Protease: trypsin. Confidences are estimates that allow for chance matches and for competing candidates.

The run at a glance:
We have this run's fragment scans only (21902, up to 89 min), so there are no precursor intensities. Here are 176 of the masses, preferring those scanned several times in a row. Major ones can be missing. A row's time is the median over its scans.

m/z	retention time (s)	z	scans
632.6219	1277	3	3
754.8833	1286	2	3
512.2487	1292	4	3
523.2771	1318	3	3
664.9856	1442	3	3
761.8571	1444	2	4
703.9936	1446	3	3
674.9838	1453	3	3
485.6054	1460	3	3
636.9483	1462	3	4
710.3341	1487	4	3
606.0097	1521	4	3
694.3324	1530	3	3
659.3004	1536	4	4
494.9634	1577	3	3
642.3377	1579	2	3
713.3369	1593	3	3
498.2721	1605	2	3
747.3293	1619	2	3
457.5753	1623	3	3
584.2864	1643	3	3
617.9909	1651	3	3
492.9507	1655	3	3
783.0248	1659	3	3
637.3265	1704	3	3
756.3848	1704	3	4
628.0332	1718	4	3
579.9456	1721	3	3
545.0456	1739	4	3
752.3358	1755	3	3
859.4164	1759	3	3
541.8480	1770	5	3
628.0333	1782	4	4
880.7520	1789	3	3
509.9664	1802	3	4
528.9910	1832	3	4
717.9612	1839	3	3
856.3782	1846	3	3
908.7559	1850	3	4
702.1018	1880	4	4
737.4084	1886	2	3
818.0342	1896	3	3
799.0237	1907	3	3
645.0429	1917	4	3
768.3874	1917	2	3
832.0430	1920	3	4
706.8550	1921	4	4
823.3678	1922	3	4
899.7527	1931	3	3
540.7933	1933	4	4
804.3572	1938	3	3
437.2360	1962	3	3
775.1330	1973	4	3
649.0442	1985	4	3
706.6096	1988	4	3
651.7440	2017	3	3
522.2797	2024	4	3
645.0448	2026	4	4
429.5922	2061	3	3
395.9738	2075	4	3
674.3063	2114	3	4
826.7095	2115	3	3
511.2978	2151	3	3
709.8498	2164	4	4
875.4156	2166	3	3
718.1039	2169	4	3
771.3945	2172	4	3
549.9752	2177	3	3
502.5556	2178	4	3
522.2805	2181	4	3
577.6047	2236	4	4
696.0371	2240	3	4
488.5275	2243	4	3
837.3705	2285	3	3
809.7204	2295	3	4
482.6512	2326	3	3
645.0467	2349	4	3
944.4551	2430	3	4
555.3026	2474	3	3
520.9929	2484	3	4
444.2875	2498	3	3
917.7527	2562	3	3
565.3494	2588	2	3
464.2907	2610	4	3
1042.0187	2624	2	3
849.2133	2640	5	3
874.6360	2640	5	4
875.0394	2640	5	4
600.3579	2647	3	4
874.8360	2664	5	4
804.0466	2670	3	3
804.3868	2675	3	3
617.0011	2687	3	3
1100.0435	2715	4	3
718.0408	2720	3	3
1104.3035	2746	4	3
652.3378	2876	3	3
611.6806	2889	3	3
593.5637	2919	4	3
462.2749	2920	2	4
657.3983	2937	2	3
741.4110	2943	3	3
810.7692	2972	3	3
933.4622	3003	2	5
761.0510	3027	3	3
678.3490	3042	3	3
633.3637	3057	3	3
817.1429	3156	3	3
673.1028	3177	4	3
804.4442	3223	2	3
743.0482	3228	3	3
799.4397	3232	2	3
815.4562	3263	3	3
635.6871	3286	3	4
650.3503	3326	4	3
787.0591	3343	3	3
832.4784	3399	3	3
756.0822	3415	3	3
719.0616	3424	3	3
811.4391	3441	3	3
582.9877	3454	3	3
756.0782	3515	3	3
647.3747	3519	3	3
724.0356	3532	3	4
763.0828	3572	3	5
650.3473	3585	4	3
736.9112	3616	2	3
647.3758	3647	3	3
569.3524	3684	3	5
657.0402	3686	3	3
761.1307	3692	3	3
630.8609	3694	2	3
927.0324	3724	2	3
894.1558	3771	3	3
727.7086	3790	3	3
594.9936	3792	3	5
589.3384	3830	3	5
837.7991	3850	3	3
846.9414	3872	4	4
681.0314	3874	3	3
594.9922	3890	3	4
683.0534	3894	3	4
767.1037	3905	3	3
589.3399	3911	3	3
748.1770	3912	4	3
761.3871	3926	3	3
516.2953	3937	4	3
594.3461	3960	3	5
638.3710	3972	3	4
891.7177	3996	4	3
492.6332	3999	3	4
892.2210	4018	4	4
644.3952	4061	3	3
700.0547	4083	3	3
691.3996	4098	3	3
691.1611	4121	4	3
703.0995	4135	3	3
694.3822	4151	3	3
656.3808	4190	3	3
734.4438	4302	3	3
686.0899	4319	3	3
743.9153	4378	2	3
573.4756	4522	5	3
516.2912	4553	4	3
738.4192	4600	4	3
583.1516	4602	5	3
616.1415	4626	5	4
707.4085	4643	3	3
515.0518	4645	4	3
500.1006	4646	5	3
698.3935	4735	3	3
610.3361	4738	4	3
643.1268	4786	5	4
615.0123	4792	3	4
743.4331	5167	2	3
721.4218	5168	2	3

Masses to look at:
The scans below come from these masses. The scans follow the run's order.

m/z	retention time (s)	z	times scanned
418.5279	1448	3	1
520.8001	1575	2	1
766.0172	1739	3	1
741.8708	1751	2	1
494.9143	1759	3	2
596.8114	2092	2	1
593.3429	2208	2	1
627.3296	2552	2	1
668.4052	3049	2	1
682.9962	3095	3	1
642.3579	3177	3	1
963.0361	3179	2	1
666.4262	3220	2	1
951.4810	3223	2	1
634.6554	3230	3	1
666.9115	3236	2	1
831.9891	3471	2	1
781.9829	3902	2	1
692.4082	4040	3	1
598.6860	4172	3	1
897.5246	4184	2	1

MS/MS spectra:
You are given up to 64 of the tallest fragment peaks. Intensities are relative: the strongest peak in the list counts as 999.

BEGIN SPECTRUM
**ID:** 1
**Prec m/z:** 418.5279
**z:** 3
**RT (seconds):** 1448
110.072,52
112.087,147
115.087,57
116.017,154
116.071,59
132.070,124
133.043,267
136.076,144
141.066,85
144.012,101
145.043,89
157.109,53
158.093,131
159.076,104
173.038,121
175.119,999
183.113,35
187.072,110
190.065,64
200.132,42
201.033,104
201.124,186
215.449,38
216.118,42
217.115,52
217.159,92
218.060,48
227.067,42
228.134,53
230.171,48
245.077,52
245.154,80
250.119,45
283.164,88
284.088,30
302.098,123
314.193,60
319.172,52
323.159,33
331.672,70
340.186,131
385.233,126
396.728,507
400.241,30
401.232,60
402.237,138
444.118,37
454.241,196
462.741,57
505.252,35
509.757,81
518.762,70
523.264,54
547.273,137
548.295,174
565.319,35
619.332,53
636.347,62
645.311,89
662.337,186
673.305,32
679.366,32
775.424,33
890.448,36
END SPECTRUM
Peptide call: C[Carbamidomethyl]GEDLNYARR
Conf.: confident, 99%
Other contenders: -
What each peak is: 112.087: imm(R-NH3); 133.043: a1; 136.076: imm(Y); 157.109: y1-H2O; 158.093: y1-NH3; 159.076: int. GE-CO; 175.119: y1; 187.072: int. GE; 190.065: a2; 218.060: b2; 227.067: int. ED-H2O; 228.134: int. LN; 245.077: int. ED; 283.164: y4++; 284.088: int. GED-H2O; 302.098: int. GED; 314.193: y2-NH3; 331.672: y5-NH3++; 340.186: y5++; 385.233: y3-NH3; 396.728: y6++; 444.118: b4-H2O; 454.241: y7++; 505.252: int. NYAR; 509.757: y8-H2O++; 518.762: y8++; 547.273: y9++; 548.295: y4-NH3; 565.319: y4; 662.337: y5-NH3; 679.366: y5; 775.424: y6-NH3; 890.448: y7-NH3

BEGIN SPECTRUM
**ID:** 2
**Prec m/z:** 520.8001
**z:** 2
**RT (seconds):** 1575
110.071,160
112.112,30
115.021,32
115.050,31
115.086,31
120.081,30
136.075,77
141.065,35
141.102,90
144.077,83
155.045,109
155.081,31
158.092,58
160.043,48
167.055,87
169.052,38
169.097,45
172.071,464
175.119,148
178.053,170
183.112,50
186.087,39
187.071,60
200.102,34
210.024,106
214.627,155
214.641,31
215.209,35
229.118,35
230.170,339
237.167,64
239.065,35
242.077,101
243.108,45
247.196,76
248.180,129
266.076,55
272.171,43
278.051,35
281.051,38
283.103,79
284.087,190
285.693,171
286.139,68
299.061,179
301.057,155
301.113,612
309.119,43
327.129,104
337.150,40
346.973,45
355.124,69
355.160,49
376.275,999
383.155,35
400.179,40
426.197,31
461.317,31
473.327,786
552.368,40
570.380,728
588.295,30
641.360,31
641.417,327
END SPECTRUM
Peptide call: NGEVAPPK[TMT6plex]
Conf.: confident, 99%
Other contenders: -
What each peak is: 141.102: int. AP-CO; 144.077: a2; 155.045: b2-NH3; 169.097: int. AP; 172.071: b2; 187.071: int. GE; 229.118: int. EV; 230.170: intact tag; 283.103: b3-H2O; 284.087: b3-NH3; 286.139: int. GEV; 301.113: b3; 376.275: y1; 383.155: b4-NH3; 400.179: b4; 473.327: y2; 552.368: y3-H2O; 570.380: y3; 641.417: y4

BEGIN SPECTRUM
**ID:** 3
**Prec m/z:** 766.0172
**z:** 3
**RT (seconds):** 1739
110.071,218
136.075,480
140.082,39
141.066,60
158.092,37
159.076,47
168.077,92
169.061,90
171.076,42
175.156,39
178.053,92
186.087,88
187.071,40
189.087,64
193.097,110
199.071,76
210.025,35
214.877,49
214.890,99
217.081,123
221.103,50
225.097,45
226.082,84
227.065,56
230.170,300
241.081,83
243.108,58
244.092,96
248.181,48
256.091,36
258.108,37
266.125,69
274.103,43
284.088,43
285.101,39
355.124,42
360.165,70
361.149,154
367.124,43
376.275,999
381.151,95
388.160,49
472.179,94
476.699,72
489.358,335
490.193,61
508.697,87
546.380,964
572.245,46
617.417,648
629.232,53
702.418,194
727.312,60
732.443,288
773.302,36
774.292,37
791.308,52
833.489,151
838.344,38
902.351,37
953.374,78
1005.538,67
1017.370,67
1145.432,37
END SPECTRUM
Peptide call: no peptide assigned

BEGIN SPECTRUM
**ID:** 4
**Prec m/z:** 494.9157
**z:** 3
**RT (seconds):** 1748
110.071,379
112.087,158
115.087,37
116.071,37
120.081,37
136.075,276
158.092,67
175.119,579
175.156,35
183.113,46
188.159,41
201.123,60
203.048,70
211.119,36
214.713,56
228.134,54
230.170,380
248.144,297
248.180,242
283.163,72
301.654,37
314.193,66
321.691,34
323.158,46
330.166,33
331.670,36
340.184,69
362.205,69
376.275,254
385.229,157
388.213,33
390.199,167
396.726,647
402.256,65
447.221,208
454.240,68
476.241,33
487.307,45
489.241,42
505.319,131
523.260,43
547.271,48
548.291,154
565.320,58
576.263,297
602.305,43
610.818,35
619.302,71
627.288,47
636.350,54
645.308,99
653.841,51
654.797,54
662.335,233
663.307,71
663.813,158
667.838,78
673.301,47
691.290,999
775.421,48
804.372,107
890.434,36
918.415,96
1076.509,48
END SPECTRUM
Against scan 1, this peptide measures about 229.16 Da heavier. The peaks in common include that scan's y1, y4, y4++, y5++, y6++, y7++ and y9++. Shifted by that mass: that scan's b2 to 447.221.
Peptide call: [TMT6plex]-C[Carbamidomethyl]GEDLNYARR
Conf.: confident, 99%
Other contenders: -
What each peak is: 112.087: imm(R-NH3); 136.075: imm(Y); 158.092: y1-NH3; 175.119: y1; 228.134: int. LN; 230.170: intact tag; 283.163: y4++; 314.193: y2-NH3; 331.670: y5-NH3++; 340.184: y5++; 362.205: a1; 385.229: y3-NH3; 388.213: y6-NH3++; 390.199: b1; 396.726: y6++; 402.256: y3; 447.221: b2; 454.240: y7++; 489.241: p-NH3+++; 547.271: y9++; 548.291: y4-NH3; 565.320: y4; 576.263: b3; 662.335: y5-NH3; 691.290: b4; 775.421: y6-NH3; 804.372: b5; 918.415: b6; 1076.509: y9-NH3

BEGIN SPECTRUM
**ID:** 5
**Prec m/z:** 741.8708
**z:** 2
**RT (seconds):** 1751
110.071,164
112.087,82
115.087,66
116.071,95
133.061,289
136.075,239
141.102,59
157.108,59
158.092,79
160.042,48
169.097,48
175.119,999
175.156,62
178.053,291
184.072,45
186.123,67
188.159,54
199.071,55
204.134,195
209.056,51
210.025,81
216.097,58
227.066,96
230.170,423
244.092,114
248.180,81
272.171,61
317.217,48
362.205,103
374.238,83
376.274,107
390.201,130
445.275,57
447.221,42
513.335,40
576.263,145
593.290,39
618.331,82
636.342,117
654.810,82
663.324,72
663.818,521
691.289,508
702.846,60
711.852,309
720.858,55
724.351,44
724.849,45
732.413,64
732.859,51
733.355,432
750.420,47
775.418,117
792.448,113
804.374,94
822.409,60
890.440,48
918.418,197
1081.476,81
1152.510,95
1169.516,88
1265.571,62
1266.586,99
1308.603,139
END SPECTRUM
Same neutral mass as scan 4, at another charge and at about the same time. The peaks in common include that scan's b1, b2, b3, b4, b5, b6 and y1.
Peptide call: [TMT6plex]-C[Carbamidomethyl]GEDLNYARR
Conf.: confident, 99%
Other contenders: -
What each peak is: 112.087: imm(R-NH3); 136.075: imm(Y); 157.108: y1-H2O; 158.092: y1-NH3; 175.119: y1; 230.170: intact tag; 362.205: a1; 390.201: b1; 447.221: b2; 576.263: b3; 654.810: b9++; 691.289: b4; 732.859: p-H2O++; 733.355: p-NH3++; 775.418: y6-NH3; 792.448: y6; 804.374: b5; 890.440: y7-NH3; 918.418: b6; 1081.476: b7; 1152.510: b8; 1308.603: b9

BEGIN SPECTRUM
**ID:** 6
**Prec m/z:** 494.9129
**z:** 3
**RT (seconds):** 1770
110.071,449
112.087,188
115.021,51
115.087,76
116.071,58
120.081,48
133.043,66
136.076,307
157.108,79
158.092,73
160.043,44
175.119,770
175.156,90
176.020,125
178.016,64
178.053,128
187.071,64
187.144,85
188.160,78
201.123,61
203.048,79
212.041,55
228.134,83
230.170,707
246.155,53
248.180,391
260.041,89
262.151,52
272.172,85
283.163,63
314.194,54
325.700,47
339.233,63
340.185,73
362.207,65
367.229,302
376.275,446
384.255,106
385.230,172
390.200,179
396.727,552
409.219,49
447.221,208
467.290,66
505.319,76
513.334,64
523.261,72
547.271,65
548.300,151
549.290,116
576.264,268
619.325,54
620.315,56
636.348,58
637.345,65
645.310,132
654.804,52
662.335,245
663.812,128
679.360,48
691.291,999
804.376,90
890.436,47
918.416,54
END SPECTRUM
The same precursor as scan 4 and at about the same time. Recurring here: scan 4's b4, b5, b6, y1, y4++, y5++, y6++ and y9++.
Peptide call: [TMT6plex]-C[Carbamidomethyl]GEDLNYARR
Conf.: fairly confident, 90%
Other contenders: -
What each peak is: 112.087: imm(R-NH3); 133.043: imm(C(cam)); 136.076: imm(Y); 157.108: y1-H2O; 158.092: y1-NH3; 175.119: y1; 187.071: int. GE; 228.134: int. LN; 230.170: intact tag; 283.163: y4++; 314.194: y2-NH3; 340.185: y5++; 362.207: a1; 385.230: y3-NH3; 390.200: b1; 396.727: y6++; 447.221: b2; 547.271: y9++; 576.264: b3; 662.335: y5-NH3; 679.360: y5; 691.291: b4; 804.376: b5; 918.416: b6

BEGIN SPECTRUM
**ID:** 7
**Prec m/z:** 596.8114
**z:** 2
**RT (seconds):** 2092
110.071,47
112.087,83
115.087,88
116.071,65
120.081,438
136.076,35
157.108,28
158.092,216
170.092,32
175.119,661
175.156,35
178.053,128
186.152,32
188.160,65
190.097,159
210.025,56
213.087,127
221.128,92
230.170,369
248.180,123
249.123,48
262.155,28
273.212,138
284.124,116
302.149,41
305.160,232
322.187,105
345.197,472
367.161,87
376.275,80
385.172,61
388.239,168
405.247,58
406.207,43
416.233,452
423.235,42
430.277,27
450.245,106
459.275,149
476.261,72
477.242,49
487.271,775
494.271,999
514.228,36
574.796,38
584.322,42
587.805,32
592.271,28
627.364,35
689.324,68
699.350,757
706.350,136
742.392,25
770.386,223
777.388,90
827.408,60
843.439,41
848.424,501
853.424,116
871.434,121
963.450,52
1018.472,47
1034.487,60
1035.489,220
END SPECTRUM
Peptide call: [TMT6plex]-DAAPDATFR
Conf.: confident, 99%
Other contenders: -
What each peak is: 112.087: imm(R-NH3); 120.081: imm(F); 157.108: y1-H2O; 158.092: y1-NH3; 175.119: y1; 213.087: int. PD; 221.128: int. TF-CO; 230.170: intact tag; 249.123: int. TF; 284.124: int. APD; 305.160: y2-NH3; 322.187: y2; 345.197: b1; 385.172: int. PDAT; 388.239: a2; 406.207: y3-NH3; 416.233: b2; 423.235: y3; 459.275: a3; 476.261: y4-H2O; 477.242: y4-NH3; 487.271: b3; 494.271: y4; 584.322: b4; 587.805: p-H2O++; 592.271: y5-NH3; 689.324: y6-NH3; 699.350: b5; 706.350: y6; 742.392: a6; 770.386: b6; 777.388: y7; 843.439: a7; 848.424: y8; 853.424: b7-H2O; 871.434: b7

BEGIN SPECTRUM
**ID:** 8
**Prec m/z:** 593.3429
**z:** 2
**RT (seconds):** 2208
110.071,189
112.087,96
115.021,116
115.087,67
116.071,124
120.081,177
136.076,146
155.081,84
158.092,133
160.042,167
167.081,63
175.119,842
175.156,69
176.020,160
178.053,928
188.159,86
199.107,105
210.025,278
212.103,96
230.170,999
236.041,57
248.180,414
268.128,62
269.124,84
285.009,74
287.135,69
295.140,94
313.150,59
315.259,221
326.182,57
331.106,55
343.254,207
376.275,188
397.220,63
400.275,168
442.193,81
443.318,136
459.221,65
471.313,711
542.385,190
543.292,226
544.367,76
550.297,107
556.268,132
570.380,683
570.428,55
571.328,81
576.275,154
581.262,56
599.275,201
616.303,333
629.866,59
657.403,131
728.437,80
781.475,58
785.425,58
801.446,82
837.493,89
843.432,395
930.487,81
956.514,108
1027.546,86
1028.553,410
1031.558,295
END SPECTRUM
Peptide call: [TMT6plex]-LGAVPGGTER
Conf.: confident, 99%
Other contenders: -
What each peak is: 112.087: imm(R-NH3); 158.092: y1-NH3; 175.119: y1; 212.103: int. PGG; 230.170: intact tag; 287.135: y2-NH3; 313.150: int. PGGT; 315.259: a1; 343.254: b1; 400.275: b2; 442.193: int. PGGTE; 443.318: a3; 471.313: b3; 542.385: a4; 570.380: b4; 599.275: y6-NH3; 616.303: y6; 781.475: b7; 843.432: y9

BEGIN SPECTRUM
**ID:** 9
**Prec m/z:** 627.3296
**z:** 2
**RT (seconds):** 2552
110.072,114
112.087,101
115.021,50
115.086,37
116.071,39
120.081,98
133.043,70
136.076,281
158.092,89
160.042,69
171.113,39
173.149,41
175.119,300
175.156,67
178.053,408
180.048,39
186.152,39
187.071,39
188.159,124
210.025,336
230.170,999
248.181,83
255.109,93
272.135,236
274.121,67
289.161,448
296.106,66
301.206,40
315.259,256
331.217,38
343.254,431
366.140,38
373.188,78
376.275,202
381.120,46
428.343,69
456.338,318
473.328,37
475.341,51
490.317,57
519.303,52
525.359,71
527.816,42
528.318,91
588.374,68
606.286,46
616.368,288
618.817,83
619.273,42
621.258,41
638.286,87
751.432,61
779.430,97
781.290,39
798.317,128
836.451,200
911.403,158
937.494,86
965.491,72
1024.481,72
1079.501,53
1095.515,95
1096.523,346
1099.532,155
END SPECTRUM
Peptide call: [TMT6plex]-LIC[Carbamidomethyl]YGENR
Conf.: confident, 99%
Other contenders: -
What each peak is: 112.087: imm(R-NH3); 133.043: imm(C(cam)); 136.076: imm(Y); 158.092: y1-NH3; 175.119: y1; 187.071: int. GE; 230.170: intact tag; 272.135: y2-NH3; 274.121: int. IC[Carbamidomethyl]; 289.161: y2; 315.259: a1; 343.254: b1; 381.120: int. C[Carbamidomethyl]YG; 428.343: a2; 456.338: b2; 588.374: a3; 616.368: b3; 618.817: p-NH3++; 621.258: y5-NH3; 638.286: y5; 751.432: a4; 779.430: b4; 781.290: y6-NH3; 798.317: y6; 836.451: b5; 911.403: y7; 937.494: a6; 965.491: b6

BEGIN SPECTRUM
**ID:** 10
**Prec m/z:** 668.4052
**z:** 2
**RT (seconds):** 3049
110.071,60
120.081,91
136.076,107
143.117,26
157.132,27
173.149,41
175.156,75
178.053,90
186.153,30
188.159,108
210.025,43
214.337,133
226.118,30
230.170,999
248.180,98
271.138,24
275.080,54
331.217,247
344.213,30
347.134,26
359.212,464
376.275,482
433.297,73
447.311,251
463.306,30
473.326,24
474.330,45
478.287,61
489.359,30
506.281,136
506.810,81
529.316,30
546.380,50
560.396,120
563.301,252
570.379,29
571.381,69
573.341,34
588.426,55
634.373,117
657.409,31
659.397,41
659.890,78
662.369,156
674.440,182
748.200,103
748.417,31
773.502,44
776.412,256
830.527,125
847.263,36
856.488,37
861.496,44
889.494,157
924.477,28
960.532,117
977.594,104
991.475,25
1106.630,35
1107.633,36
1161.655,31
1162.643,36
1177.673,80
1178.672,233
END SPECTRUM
Peptide call: [TMT6plex]-EFGVNLAK[TMT6plex]
Conf.: confident, 99%
Other contenders: -
What each peak is: 120.081: imm(F); 230.170: intact tag; 271.138: int. GVN; 331.217: a1; 359.212: b1; 376.275: y1; 447.311: y2; 478.287: a2; 506.281: b2; 560.396: y3; 563.301: b3; 634.373: a4; 657.409: y4-NH3; 659.397: p-H2O++; 659.890: p-NH3++; 662.369: b4; 674.440: y4; 748.417: a5; 773.502: y5; 776.412: b5; 830.527: y6; 861.496: a6; 889.494: b6; 960.532: b7; 977.594: y7

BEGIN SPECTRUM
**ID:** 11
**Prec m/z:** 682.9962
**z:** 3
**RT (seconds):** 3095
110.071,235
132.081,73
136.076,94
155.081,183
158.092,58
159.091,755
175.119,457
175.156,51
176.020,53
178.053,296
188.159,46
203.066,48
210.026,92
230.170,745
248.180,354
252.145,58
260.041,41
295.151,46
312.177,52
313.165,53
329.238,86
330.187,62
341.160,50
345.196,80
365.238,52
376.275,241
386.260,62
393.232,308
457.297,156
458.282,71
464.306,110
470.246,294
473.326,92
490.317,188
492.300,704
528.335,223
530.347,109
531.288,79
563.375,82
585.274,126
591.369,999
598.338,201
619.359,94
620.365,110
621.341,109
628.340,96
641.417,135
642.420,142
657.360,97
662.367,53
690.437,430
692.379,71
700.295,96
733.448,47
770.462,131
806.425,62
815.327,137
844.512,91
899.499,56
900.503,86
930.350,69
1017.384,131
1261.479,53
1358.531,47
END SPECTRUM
Peptide call: [TMT6plex]-YVVVPGWSDDDDSAHR
Conf.: confident, 99%
Other contenders: -
What each peak is: 110.071: imm(H); 136.076: imm(Y); 155.081: int. PG; 158.092: y1-NH3; 159.091: imm(W); 175.119: y1; 203.066: int. SD; 230.170: intact tag; 295.151: y2-NH3; 312.177: y2; 341.160: int. PGW; 365.238: a1; 393.232: b1; 464.306: a2; 470.246: y4; 492.300: b2; 563.375: a3; 585.274: y5; 591.369: b3; 690.437: b4; 700.295: y6; 815.327: y7; 844.512: b6; 930.350: y8; 1017.384: y9
Probably co-isolated: [TMT6plex]-VQALEEANNDLENK[TMT6plex] (3+), giving 376.275: y1; 457.297: b2; 490.317: y2; 528.335: b3; 619.359: y3; 641.417: b4; 770.462: b5; 899.499: b6

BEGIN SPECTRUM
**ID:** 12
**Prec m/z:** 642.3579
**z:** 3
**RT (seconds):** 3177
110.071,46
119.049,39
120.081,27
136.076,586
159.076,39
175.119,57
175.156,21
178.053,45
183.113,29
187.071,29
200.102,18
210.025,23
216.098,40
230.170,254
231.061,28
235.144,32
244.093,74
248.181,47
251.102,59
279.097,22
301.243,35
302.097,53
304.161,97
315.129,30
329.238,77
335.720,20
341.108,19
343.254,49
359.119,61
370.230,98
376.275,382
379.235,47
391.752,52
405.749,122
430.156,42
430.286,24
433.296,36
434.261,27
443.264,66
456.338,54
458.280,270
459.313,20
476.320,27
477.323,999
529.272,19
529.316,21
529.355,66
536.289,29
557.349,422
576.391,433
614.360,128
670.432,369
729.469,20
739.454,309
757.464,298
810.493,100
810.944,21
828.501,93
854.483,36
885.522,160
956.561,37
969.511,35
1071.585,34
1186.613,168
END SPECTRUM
Peptide call: [TMT6plex]-VEVLSAGADDYVTK[TMT6plex]
Conf.: confident, 99%
Other contenders: -
What each peak is: 136.076: imm(Y); 159.076: int. SA; 187.071: int. AD; 200.102: int. AGA; 216.098: int. SAG; 230.170: intact tag; 231.061: int. DD; 244.093: int. GAD; 251.102: int. DY-CO; 279.097: int. DY; 301.243: a1; 302.097: int. ADD; 315.129: int. AGAD; 329.238: b1; 359.119: int. GADD; 370.230: y4++; 376.275: y1; 430.286: a2; 458.280: b2; 459.313: y2-H2O; 477.323: y2; 529.355: a3; 557.349: b3; 576.391: y3; 670.432: b4; 729.469: a5; 739.454: y4; 757.464: b5; 810.493: b6-H2O; 828.501: b6; 854.483: y5; 885.522: b7; 956.561: b8; 969.511: y6; 1071.585: b9; 1186.613: b10

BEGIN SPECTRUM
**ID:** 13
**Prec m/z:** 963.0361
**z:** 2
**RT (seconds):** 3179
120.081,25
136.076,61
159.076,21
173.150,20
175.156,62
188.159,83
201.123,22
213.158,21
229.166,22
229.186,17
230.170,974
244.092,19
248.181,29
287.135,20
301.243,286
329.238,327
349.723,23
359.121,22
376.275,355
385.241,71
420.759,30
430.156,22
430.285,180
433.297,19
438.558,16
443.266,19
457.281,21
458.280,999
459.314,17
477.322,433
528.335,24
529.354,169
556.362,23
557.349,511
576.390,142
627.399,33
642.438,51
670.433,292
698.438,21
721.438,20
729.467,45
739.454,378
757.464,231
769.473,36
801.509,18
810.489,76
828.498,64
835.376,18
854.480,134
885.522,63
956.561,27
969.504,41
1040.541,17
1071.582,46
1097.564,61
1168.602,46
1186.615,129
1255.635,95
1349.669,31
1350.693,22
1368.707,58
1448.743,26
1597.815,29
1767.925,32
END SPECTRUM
Same neutral mass as scan 12, in a different charge state and at about the same time. Shared peaks include scan 12's b9, b10, y1, y2, y3, y4, y5 and y6.
Peptide call: [TMT6plex]-VEVLSAGADDYVTK[TMT6plex]
Conf.: confident, 99%
Other contenders: -
What each peak is: 136.076: imm(Y); 159.076: int. SA; 201.123: int. LS; 213.158: int. VL; 230.170: intact tag; 244.092: int. GAD; 287.135: int. SAGA; 301.243: a1; 329.238: b1; 359.121: int. GADD; 376.275: y1; 430.285: a2; 458.280: b2; 459.314: y2-H2O; 477.322: y2; 529.354: a3; 557.349: b3; 576.390: y3; 642.438: a4; 670.433: b4; 721.438: y4-H2O; 729.467: a5; 739.454: y4; 757.464: b5; 810.489: b6-H2O; 828.498: b6; 854.480: y5; 885.522: b7; 956.561: b8; 969.504: y6; 1040.541: y7; 1071.582: b9; 1097.564: y8; 1168.602: y9; 1186.615: b10; 1255.635: y10; 1349.669: b11; 1368.707: y11; 1448.743: b12

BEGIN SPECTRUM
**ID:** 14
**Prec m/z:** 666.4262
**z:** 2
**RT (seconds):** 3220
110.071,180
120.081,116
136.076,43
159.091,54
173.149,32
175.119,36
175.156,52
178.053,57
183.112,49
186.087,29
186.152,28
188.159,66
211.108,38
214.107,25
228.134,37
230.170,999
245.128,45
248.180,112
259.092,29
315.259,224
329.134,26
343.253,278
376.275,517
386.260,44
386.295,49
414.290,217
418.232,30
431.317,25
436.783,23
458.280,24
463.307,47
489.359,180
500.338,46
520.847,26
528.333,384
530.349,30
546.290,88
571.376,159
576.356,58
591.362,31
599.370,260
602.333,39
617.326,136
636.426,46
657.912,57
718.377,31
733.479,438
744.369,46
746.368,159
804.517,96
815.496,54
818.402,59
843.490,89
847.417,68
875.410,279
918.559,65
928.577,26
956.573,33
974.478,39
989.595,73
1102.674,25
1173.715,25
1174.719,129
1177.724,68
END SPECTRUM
Peptide call: [TMT6plex]-LANAPFIK[TMT6plex]
Conf.: confident, 99%
Other contenders: -
What each peak is: 120.081: imm(F); 186.087: int. AN; 230.170: intact tag; 245.128: int. PF; 315.259: a1; 343.253: b1; 376.275: y1; 386.295: a2; 414.290: b2; 489.359: y2; 500.338: a3; 528.333: b3; 571.376: a4; 599.370: b4; 636.426: y3; 657.912: p-NH3++; 733.479: y4; 804.517: y5; 815.496: a6; 843.490: b6; 918.559: y6; 928.577: a7; 956.573: b7; 989.595: y7

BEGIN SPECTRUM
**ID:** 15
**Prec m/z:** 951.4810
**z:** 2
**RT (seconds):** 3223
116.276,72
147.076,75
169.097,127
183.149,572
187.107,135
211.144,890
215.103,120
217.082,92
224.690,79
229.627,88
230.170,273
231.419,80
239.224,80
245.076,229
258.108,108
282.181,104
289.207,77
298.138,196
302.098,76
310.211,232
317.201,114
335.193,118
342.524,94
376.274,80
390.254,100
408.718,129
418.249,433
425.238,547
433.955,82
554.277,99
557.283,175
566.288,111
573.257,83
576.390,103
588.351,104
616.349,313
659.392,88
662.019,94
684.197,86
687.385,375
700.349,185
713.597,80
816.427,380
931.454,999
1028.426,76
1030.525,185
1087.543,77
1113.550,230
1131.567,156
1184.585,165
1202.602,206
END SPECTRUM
Peptide call: [TMT6plex]-STPTAEDVTAPLVDEGA
Conf.: confident, 99%
Other contenders: -
What each peak is: 147.076: y2; 169.097: int. AP; 183.149: int. PL-CO; 187.107: int. DV-CO; 211.144: int. PL; 215.103: int. DV; 217.082: int. ED-CO; 230.170: intact tag; 245.076: int. ED; 258.108: y3-H2O; 282.181: int. APL; 289.207: a1; 302.098: int. DEG; 310.211: int. PLV; 317.201: b1; 390.254: a2; 418.249: b2; 425.238: int. PLVD; 554.277: int. PLVDE; 588.351: a4; 616.349: b4; 659.392: a5; 687.385: b5; 700.349: y7; 816.427: b6; 931.454: b7; 1030.525: b8; 1113.550: b9-H2O; 1131.567: b9; 1184.585: b10-H2O; 1202.602: b10

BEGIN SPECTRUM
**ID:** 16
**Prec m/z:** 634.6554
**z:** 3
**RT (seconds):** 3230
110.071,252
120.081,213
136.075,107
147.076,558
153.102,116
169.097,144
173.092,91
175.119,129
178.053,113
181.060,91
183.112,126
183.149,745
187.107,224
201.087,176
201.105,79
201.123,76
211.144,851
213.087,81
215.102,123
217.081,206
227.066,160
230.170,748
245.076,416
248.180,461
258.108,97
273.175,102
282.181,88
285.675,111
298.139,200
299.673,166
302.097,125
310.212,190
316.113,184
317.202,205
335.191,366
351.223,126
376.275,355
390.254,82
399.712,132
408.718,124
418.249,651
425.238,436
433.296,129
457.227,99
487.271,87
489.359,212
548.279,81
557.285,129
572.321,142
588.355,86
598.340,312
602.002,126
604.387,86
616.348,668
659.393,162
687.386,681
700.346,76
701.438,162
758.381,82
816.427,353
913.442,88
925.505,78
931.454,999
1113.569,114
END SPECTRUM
The same neutral mass as scan 15, in a different charge state and at about the same time. Recurring here: that scan's b1, b2, b4, b5, b6, b7, y2 and y7.
Peptide call: [TMT6plex]-STPTAEDVTAPLVDEGA
Conf.: confident, 99%
Other contenders: -
What each peak is: 147.076: y2; 230.170: intact tag; 258.108: y3-H2O; 282.181: int. APL; 302.097: int. DEG; 310.212: int. PLV; 316.113: int. AED; 317.202: b1; 390.254: a2; 418.249: b2; 425.238: int. PLVD; 457.227: int. LVDE; 588.355: a4; 598.340: b4-H2O; 616.348: b4; 659.393: a5; 687.386: b5; 700.346: y7; 816.427: b6; 913.442: b7-H2O; 931.454: b7; 1113.569: b9-H2O

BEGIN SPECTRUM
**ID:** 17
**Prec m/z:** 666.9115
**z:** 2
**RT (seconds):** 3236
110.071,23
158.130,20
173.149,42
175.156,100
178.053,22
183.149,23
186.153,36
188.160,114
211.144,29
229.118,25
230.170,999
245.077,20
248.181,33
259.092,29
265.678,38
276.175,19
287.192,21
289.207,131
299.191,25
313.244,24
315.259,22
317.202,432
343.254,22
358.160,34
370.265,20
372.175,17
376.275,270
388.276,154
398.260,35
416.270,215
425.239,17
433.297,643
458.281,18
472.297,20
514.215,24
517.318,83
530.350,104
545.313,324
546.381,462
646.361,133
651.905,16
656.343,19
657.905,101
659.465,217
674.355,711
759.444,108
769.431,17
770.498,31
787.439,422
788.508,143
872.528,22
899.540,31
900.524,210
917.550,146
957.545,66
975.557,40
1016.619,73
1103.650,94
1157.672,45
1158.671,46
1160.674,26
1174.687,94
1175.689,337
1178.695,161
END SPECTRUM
Peptide call: [TMT6plex]-SVEEILGK[TMT6plex]
Conf.: confident, 99%
Other contenders: -
What each peak is: 229.118: int. VE; 230.170: intact tag; 259.092: int. EE; 289.207: a1; 317.202: b1; 358.160: int. VEE; 372.175: int. EEI; 376.275: y1; 388.276: a2; 398.260: b2-H2O; 416.270: b2; 433.297: y2; 517.318: a3; 545.313: b3; 546.381: y3; 646.361: a4; 656.343: b4-H2O; 657.905: p-H2O++; 659.465: y4; 674.355: b4; 759.444: a5; 769.431: b5-H2O; 770.498: y5-H2O; 787.439: b5; 788.508: y5; 872.528: a6; 899.540: y6-H2O; 900.524: b6; 917.550: y6; 957.545: b7; 1016.619: y7

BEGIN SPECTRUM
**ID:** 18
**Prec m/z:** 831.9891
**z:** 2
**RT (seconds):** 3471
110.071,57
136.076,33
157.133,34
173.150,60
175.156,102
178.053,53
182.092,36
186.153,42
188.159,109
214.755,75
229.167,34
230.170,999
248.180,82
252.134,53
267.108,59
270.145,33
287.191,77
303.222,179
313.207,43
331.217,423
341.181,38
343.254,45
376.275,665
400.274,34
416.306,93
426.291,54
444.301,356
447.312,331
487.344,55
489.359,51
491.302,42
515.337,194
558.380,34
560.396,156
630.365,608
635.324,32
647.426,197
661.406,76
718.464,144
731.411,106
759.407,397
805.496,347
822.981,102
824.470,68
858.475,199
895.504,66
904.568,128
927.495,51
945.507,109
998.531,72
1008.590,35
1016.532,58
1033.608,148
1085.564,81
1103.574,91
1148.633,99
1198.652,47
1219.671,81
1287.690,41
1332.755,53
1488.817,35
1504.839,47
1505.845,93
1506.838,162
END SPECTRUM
Peptide call: [TMT6plex]-TLADEVSASLAK[TMT6plex]
Conf.: confident, 99%
Other contenders: -
What each peak is: 230.170: intact tag; 303.222: a1; 331.217: b1; 376.275: y1; 416.306: a2; 426.291: b2-H2O; 444.301: b2; 447.312: y2; 487.344: a3; 515.337: b3; 560.396: y3; 630.365: b4; 647.426: y4; 718.464: y5; 731.411: a5; 759.407: b5; 805.496: y6; 822.981: p-H2O++; 858.475: b6; 904.568: y7; 927.495: b7-H2O; 945.507: b7; 998.531: b8-H2O; 1033.608: y8; 1085.564: b9-H2O; 1103.574: b9; 1148.633: y9; 1198.652: b10-H2O; 1219.671: y10; 1287.690: b11; 1332.755: y11

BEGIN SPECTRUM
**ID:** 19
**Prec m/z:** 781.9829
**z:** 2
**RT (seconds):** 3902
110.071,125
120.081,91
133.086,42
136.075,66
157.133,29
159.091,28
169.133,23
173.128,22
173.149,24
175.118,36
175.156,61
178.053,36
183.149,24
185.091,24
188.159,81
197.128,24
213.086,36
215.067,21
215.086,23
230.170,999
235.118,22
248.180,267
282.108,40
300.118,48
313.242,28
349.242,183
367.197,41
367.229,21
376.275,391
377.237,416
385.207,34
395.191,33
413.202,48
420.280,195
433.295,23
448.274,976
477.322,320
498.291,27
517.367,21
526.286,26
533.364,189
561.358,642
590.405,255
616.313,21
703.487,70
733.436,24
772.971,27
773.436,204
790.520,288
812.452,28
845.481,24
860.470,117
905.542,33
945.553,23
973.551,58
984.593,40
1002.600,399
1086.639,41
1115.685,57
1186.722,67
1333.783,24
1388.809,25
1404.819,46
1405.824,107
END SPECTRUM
Peptide call: [TMT6plex]-FALPDSILTK[TMT6plex]
Conf.: confident, 99%
Other contenders: -
What each peak is: 120.081: imm(F); 185.091: int. PD-CO; 213.086: int. PD; 230.170: intact tag; 282.108: int. PDS-H2O; 300.118: int. PDS; 349.242: a1; 376.275: y1; 377.237: b1; 413.202: int. LPDS; 420.280: a2; 448.274: b2; 477.322: y2; 526.286: int. PDSIL; 533.364: a3; 561.358: b3; 590.405: y3; 703.487: y4; 772.971: p-H2O++; 773.436: b5; 790.520: y5; 860.470: b6; 905.542: y6; 945.553: a7; 973.551: b7; 984.593: y7-H2O; 1002.600: y7; 1086.639: b8; 1115.685: y8; 1186.722: y9

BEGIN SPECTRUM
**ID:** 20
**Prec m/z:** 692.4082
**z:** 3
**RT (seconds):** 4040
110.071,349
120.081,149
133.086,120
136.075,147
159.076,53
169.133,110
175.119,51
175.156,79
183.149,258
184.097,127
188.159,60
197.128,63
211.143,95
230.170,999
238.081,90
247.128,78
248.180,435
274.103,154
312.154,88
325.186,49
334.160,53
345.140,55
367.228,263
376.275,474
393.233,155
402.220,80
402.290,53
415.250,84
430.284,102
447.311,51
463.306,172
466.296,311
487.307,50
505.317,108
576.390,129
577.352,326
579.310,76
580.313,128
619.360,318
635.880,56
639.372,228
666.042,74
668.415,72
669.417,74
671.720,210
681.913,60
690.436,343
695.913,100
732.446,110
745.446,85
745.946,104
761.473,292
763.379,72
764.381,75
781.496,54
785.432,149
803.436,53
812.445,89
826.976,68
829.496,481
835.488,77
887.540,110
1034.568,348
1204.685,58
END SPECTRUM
Peptide call: [TMT6plex]-SLFLATGDVLPLNEK[TMT6plex]
Conf.: confident, 99%
Other contenders: -
What each peak is: 120.081: imm(F); 230.170: intact tag; 274.103: int. TGD; 325.186: int. PLN; 345.140: int. ATGD; 376.275: y1; 402.290: a2; 415.250: y5++; 430.284: b2; 487.307: y2-H2O; 505.317: y2; 577.352: b3; 619.360: y3; 690.436: b4; 732.446: y4; 761.473: b5; 829.496: y5; 1034.568: b8

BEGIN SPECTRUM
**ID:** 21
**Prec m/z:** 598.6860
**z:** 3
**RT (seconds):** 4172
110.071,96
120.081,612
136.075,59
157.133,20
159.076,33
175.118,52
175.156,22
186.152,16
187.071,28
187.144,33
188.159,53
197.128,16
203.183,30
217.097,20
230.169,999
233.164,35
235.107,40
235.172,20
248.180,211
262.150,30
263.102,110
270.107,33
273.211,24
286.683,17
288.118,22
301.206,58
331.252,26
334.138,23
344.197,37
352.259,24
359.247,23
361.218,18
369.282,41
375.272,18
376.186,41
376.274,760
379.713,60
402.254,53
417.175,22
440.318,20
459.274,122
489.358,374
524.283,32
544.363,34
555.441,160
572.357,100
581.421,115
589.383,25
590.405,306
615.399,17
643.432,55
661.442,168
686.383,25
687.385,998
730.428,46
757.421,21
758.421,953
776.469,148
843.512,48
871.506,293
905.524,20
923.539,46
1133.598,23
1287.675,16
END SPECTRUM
Peptide call: [TMT6plex]-ATGLDALFDATIK[TMT6plex]
Conf.: confident, 99%
Other contenders: -
What each peak is: 120.081: imm(F); 159.076: int. TG; 187.071: int. DA; 230.169: intact tag; 235.107: int. FD-CO; 263.102: int. FD; 270.107: int. DAT-H2O; 273.211: a1; 288.118: int. DAT; 301.206: b1; 334.138: int. FDA; 359.247: y1-NH3; 376.186: int. LFD; 376.274: y1; 402.254: b2; 459.274: b3; 489.358: y2; 544.363: a4; 572.357: b4; 590.405: y3; 643.432: y4-H2O; 661.442: y4; 687.385: b5; 730.428: a6; 758.421: b6; 776.469: y5; 843.512: a7; 871.506: b7; 905.524: y6-H2O; 923.539: y6; 1133.598: b9; 1287.675: b11-H2O

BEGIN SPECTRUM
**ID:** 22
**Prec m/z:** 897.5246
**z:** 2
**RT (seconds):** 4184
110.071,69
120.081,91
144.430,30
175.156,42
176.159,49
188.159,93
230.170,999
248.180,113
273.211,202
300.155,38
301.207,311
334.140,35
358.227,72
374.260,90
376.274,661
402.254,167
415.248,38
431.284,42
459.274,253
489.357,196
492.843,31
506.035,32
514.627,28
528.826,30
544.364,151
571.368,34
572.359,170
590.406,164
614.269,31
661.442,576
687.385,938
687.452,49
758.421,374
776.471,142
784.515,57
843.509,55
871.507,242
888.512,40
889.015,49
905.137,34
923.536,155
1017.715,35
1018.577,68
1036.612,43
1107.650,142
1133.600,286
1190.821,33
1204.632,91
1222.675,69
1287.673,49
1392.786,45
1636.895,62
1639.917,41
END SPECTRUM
The same neutral mass as scan 21, at another charge and at about the same time. Recurring here: scan 21's b7, b9, y1, y2, y3, y4, y5 and y6.
Peptide call: [TMT6plex]-ATGLDALFDATIK[TMT6plex]
Conf.: confident, 99%
Other contenders: -
What each peak is: 120.081: imm(F); 230.170: intact tag; 273.211: a1; 300.155: int. LDA; 301.207: b1; 334.140: int. FDA; 374.260: a2; 376.274: y1; 402.254: b2; 431.284: a3; 459.274: b3; 489.357: y2; 544.364: a4; 572.359: b4; 590.406: y3; 661.442: y4; 687.385: b5; 758.421: b6; 776.471: y5; 843.509: a7; 871.507: b7; 888.512: p-H2O++; 889.015: p-NH3++; 923.536: y6; 1018.577: b8; 1036.612: y7; 1107.650: y8; 1133.600: b9; 1204.632: b10; 1222.675: y9; 1287.673: b11-H2O; 1392.786: y11

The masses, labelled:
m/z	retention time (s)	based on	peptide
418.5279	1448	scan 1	C[Carbamidomethyl]GEDLNYARR
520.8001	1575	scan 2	NGEVAPPK[TMT6plex]
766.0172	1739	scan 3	unlabelled
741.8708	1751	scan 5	[TMT6plex]-C[Carbamidomethyl]GEDLNYARR
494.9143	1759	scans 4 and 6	[TMT6plex]-C[Carbamidomethyl]GEDLNYARR
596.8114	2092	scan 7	[TMT6plex]-DAAPDATFR
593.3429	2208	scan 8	[TMT6plex]-LGAVPGGTER
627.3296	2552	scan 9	[TMT6plex]-LIC[Carbamidomethyl]YGENR
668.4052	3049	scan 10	[TMT6plex]-EFGVNLAK[TMT6plex]
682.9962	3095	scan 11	[TMT6plex]-YVVVPGWSDDDDSAHR
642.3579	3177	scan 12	[TMT6plex]-VEVLSAGADDYVTK[TMT6plex]
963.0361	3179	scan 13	[TMT6plex]-VEVLSAGADDYVTK[TMT6plex]
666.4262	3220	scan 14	[TMT6plex]-LANAPFIK[TMT6plex]
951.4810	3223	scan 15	[TMT6plex]-STPTAEDVTAPLVDEGA
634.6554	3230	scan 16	[TMT6plex]-STPTAEDVTAPLVDEGA
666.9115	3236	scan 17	[TMT6plex]-SVEEILGK[TMT6plex]
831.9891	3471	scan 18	[TMT6plex]-TLADEVSASLAK[TMT6plex]
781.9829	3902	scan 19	[TMT6plex]-FALPDSILTK[TMT6plex]
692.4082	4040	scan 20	[TMT6plex]-SLFLATGDVLPLNEK[TMT6plex]
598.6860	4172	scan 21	[TMT6plex]-ATGLDALFDATIK[TMT6plex]
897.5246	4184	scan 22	[TMT6plex]-ATGLDALFDATIK[TMT6plex]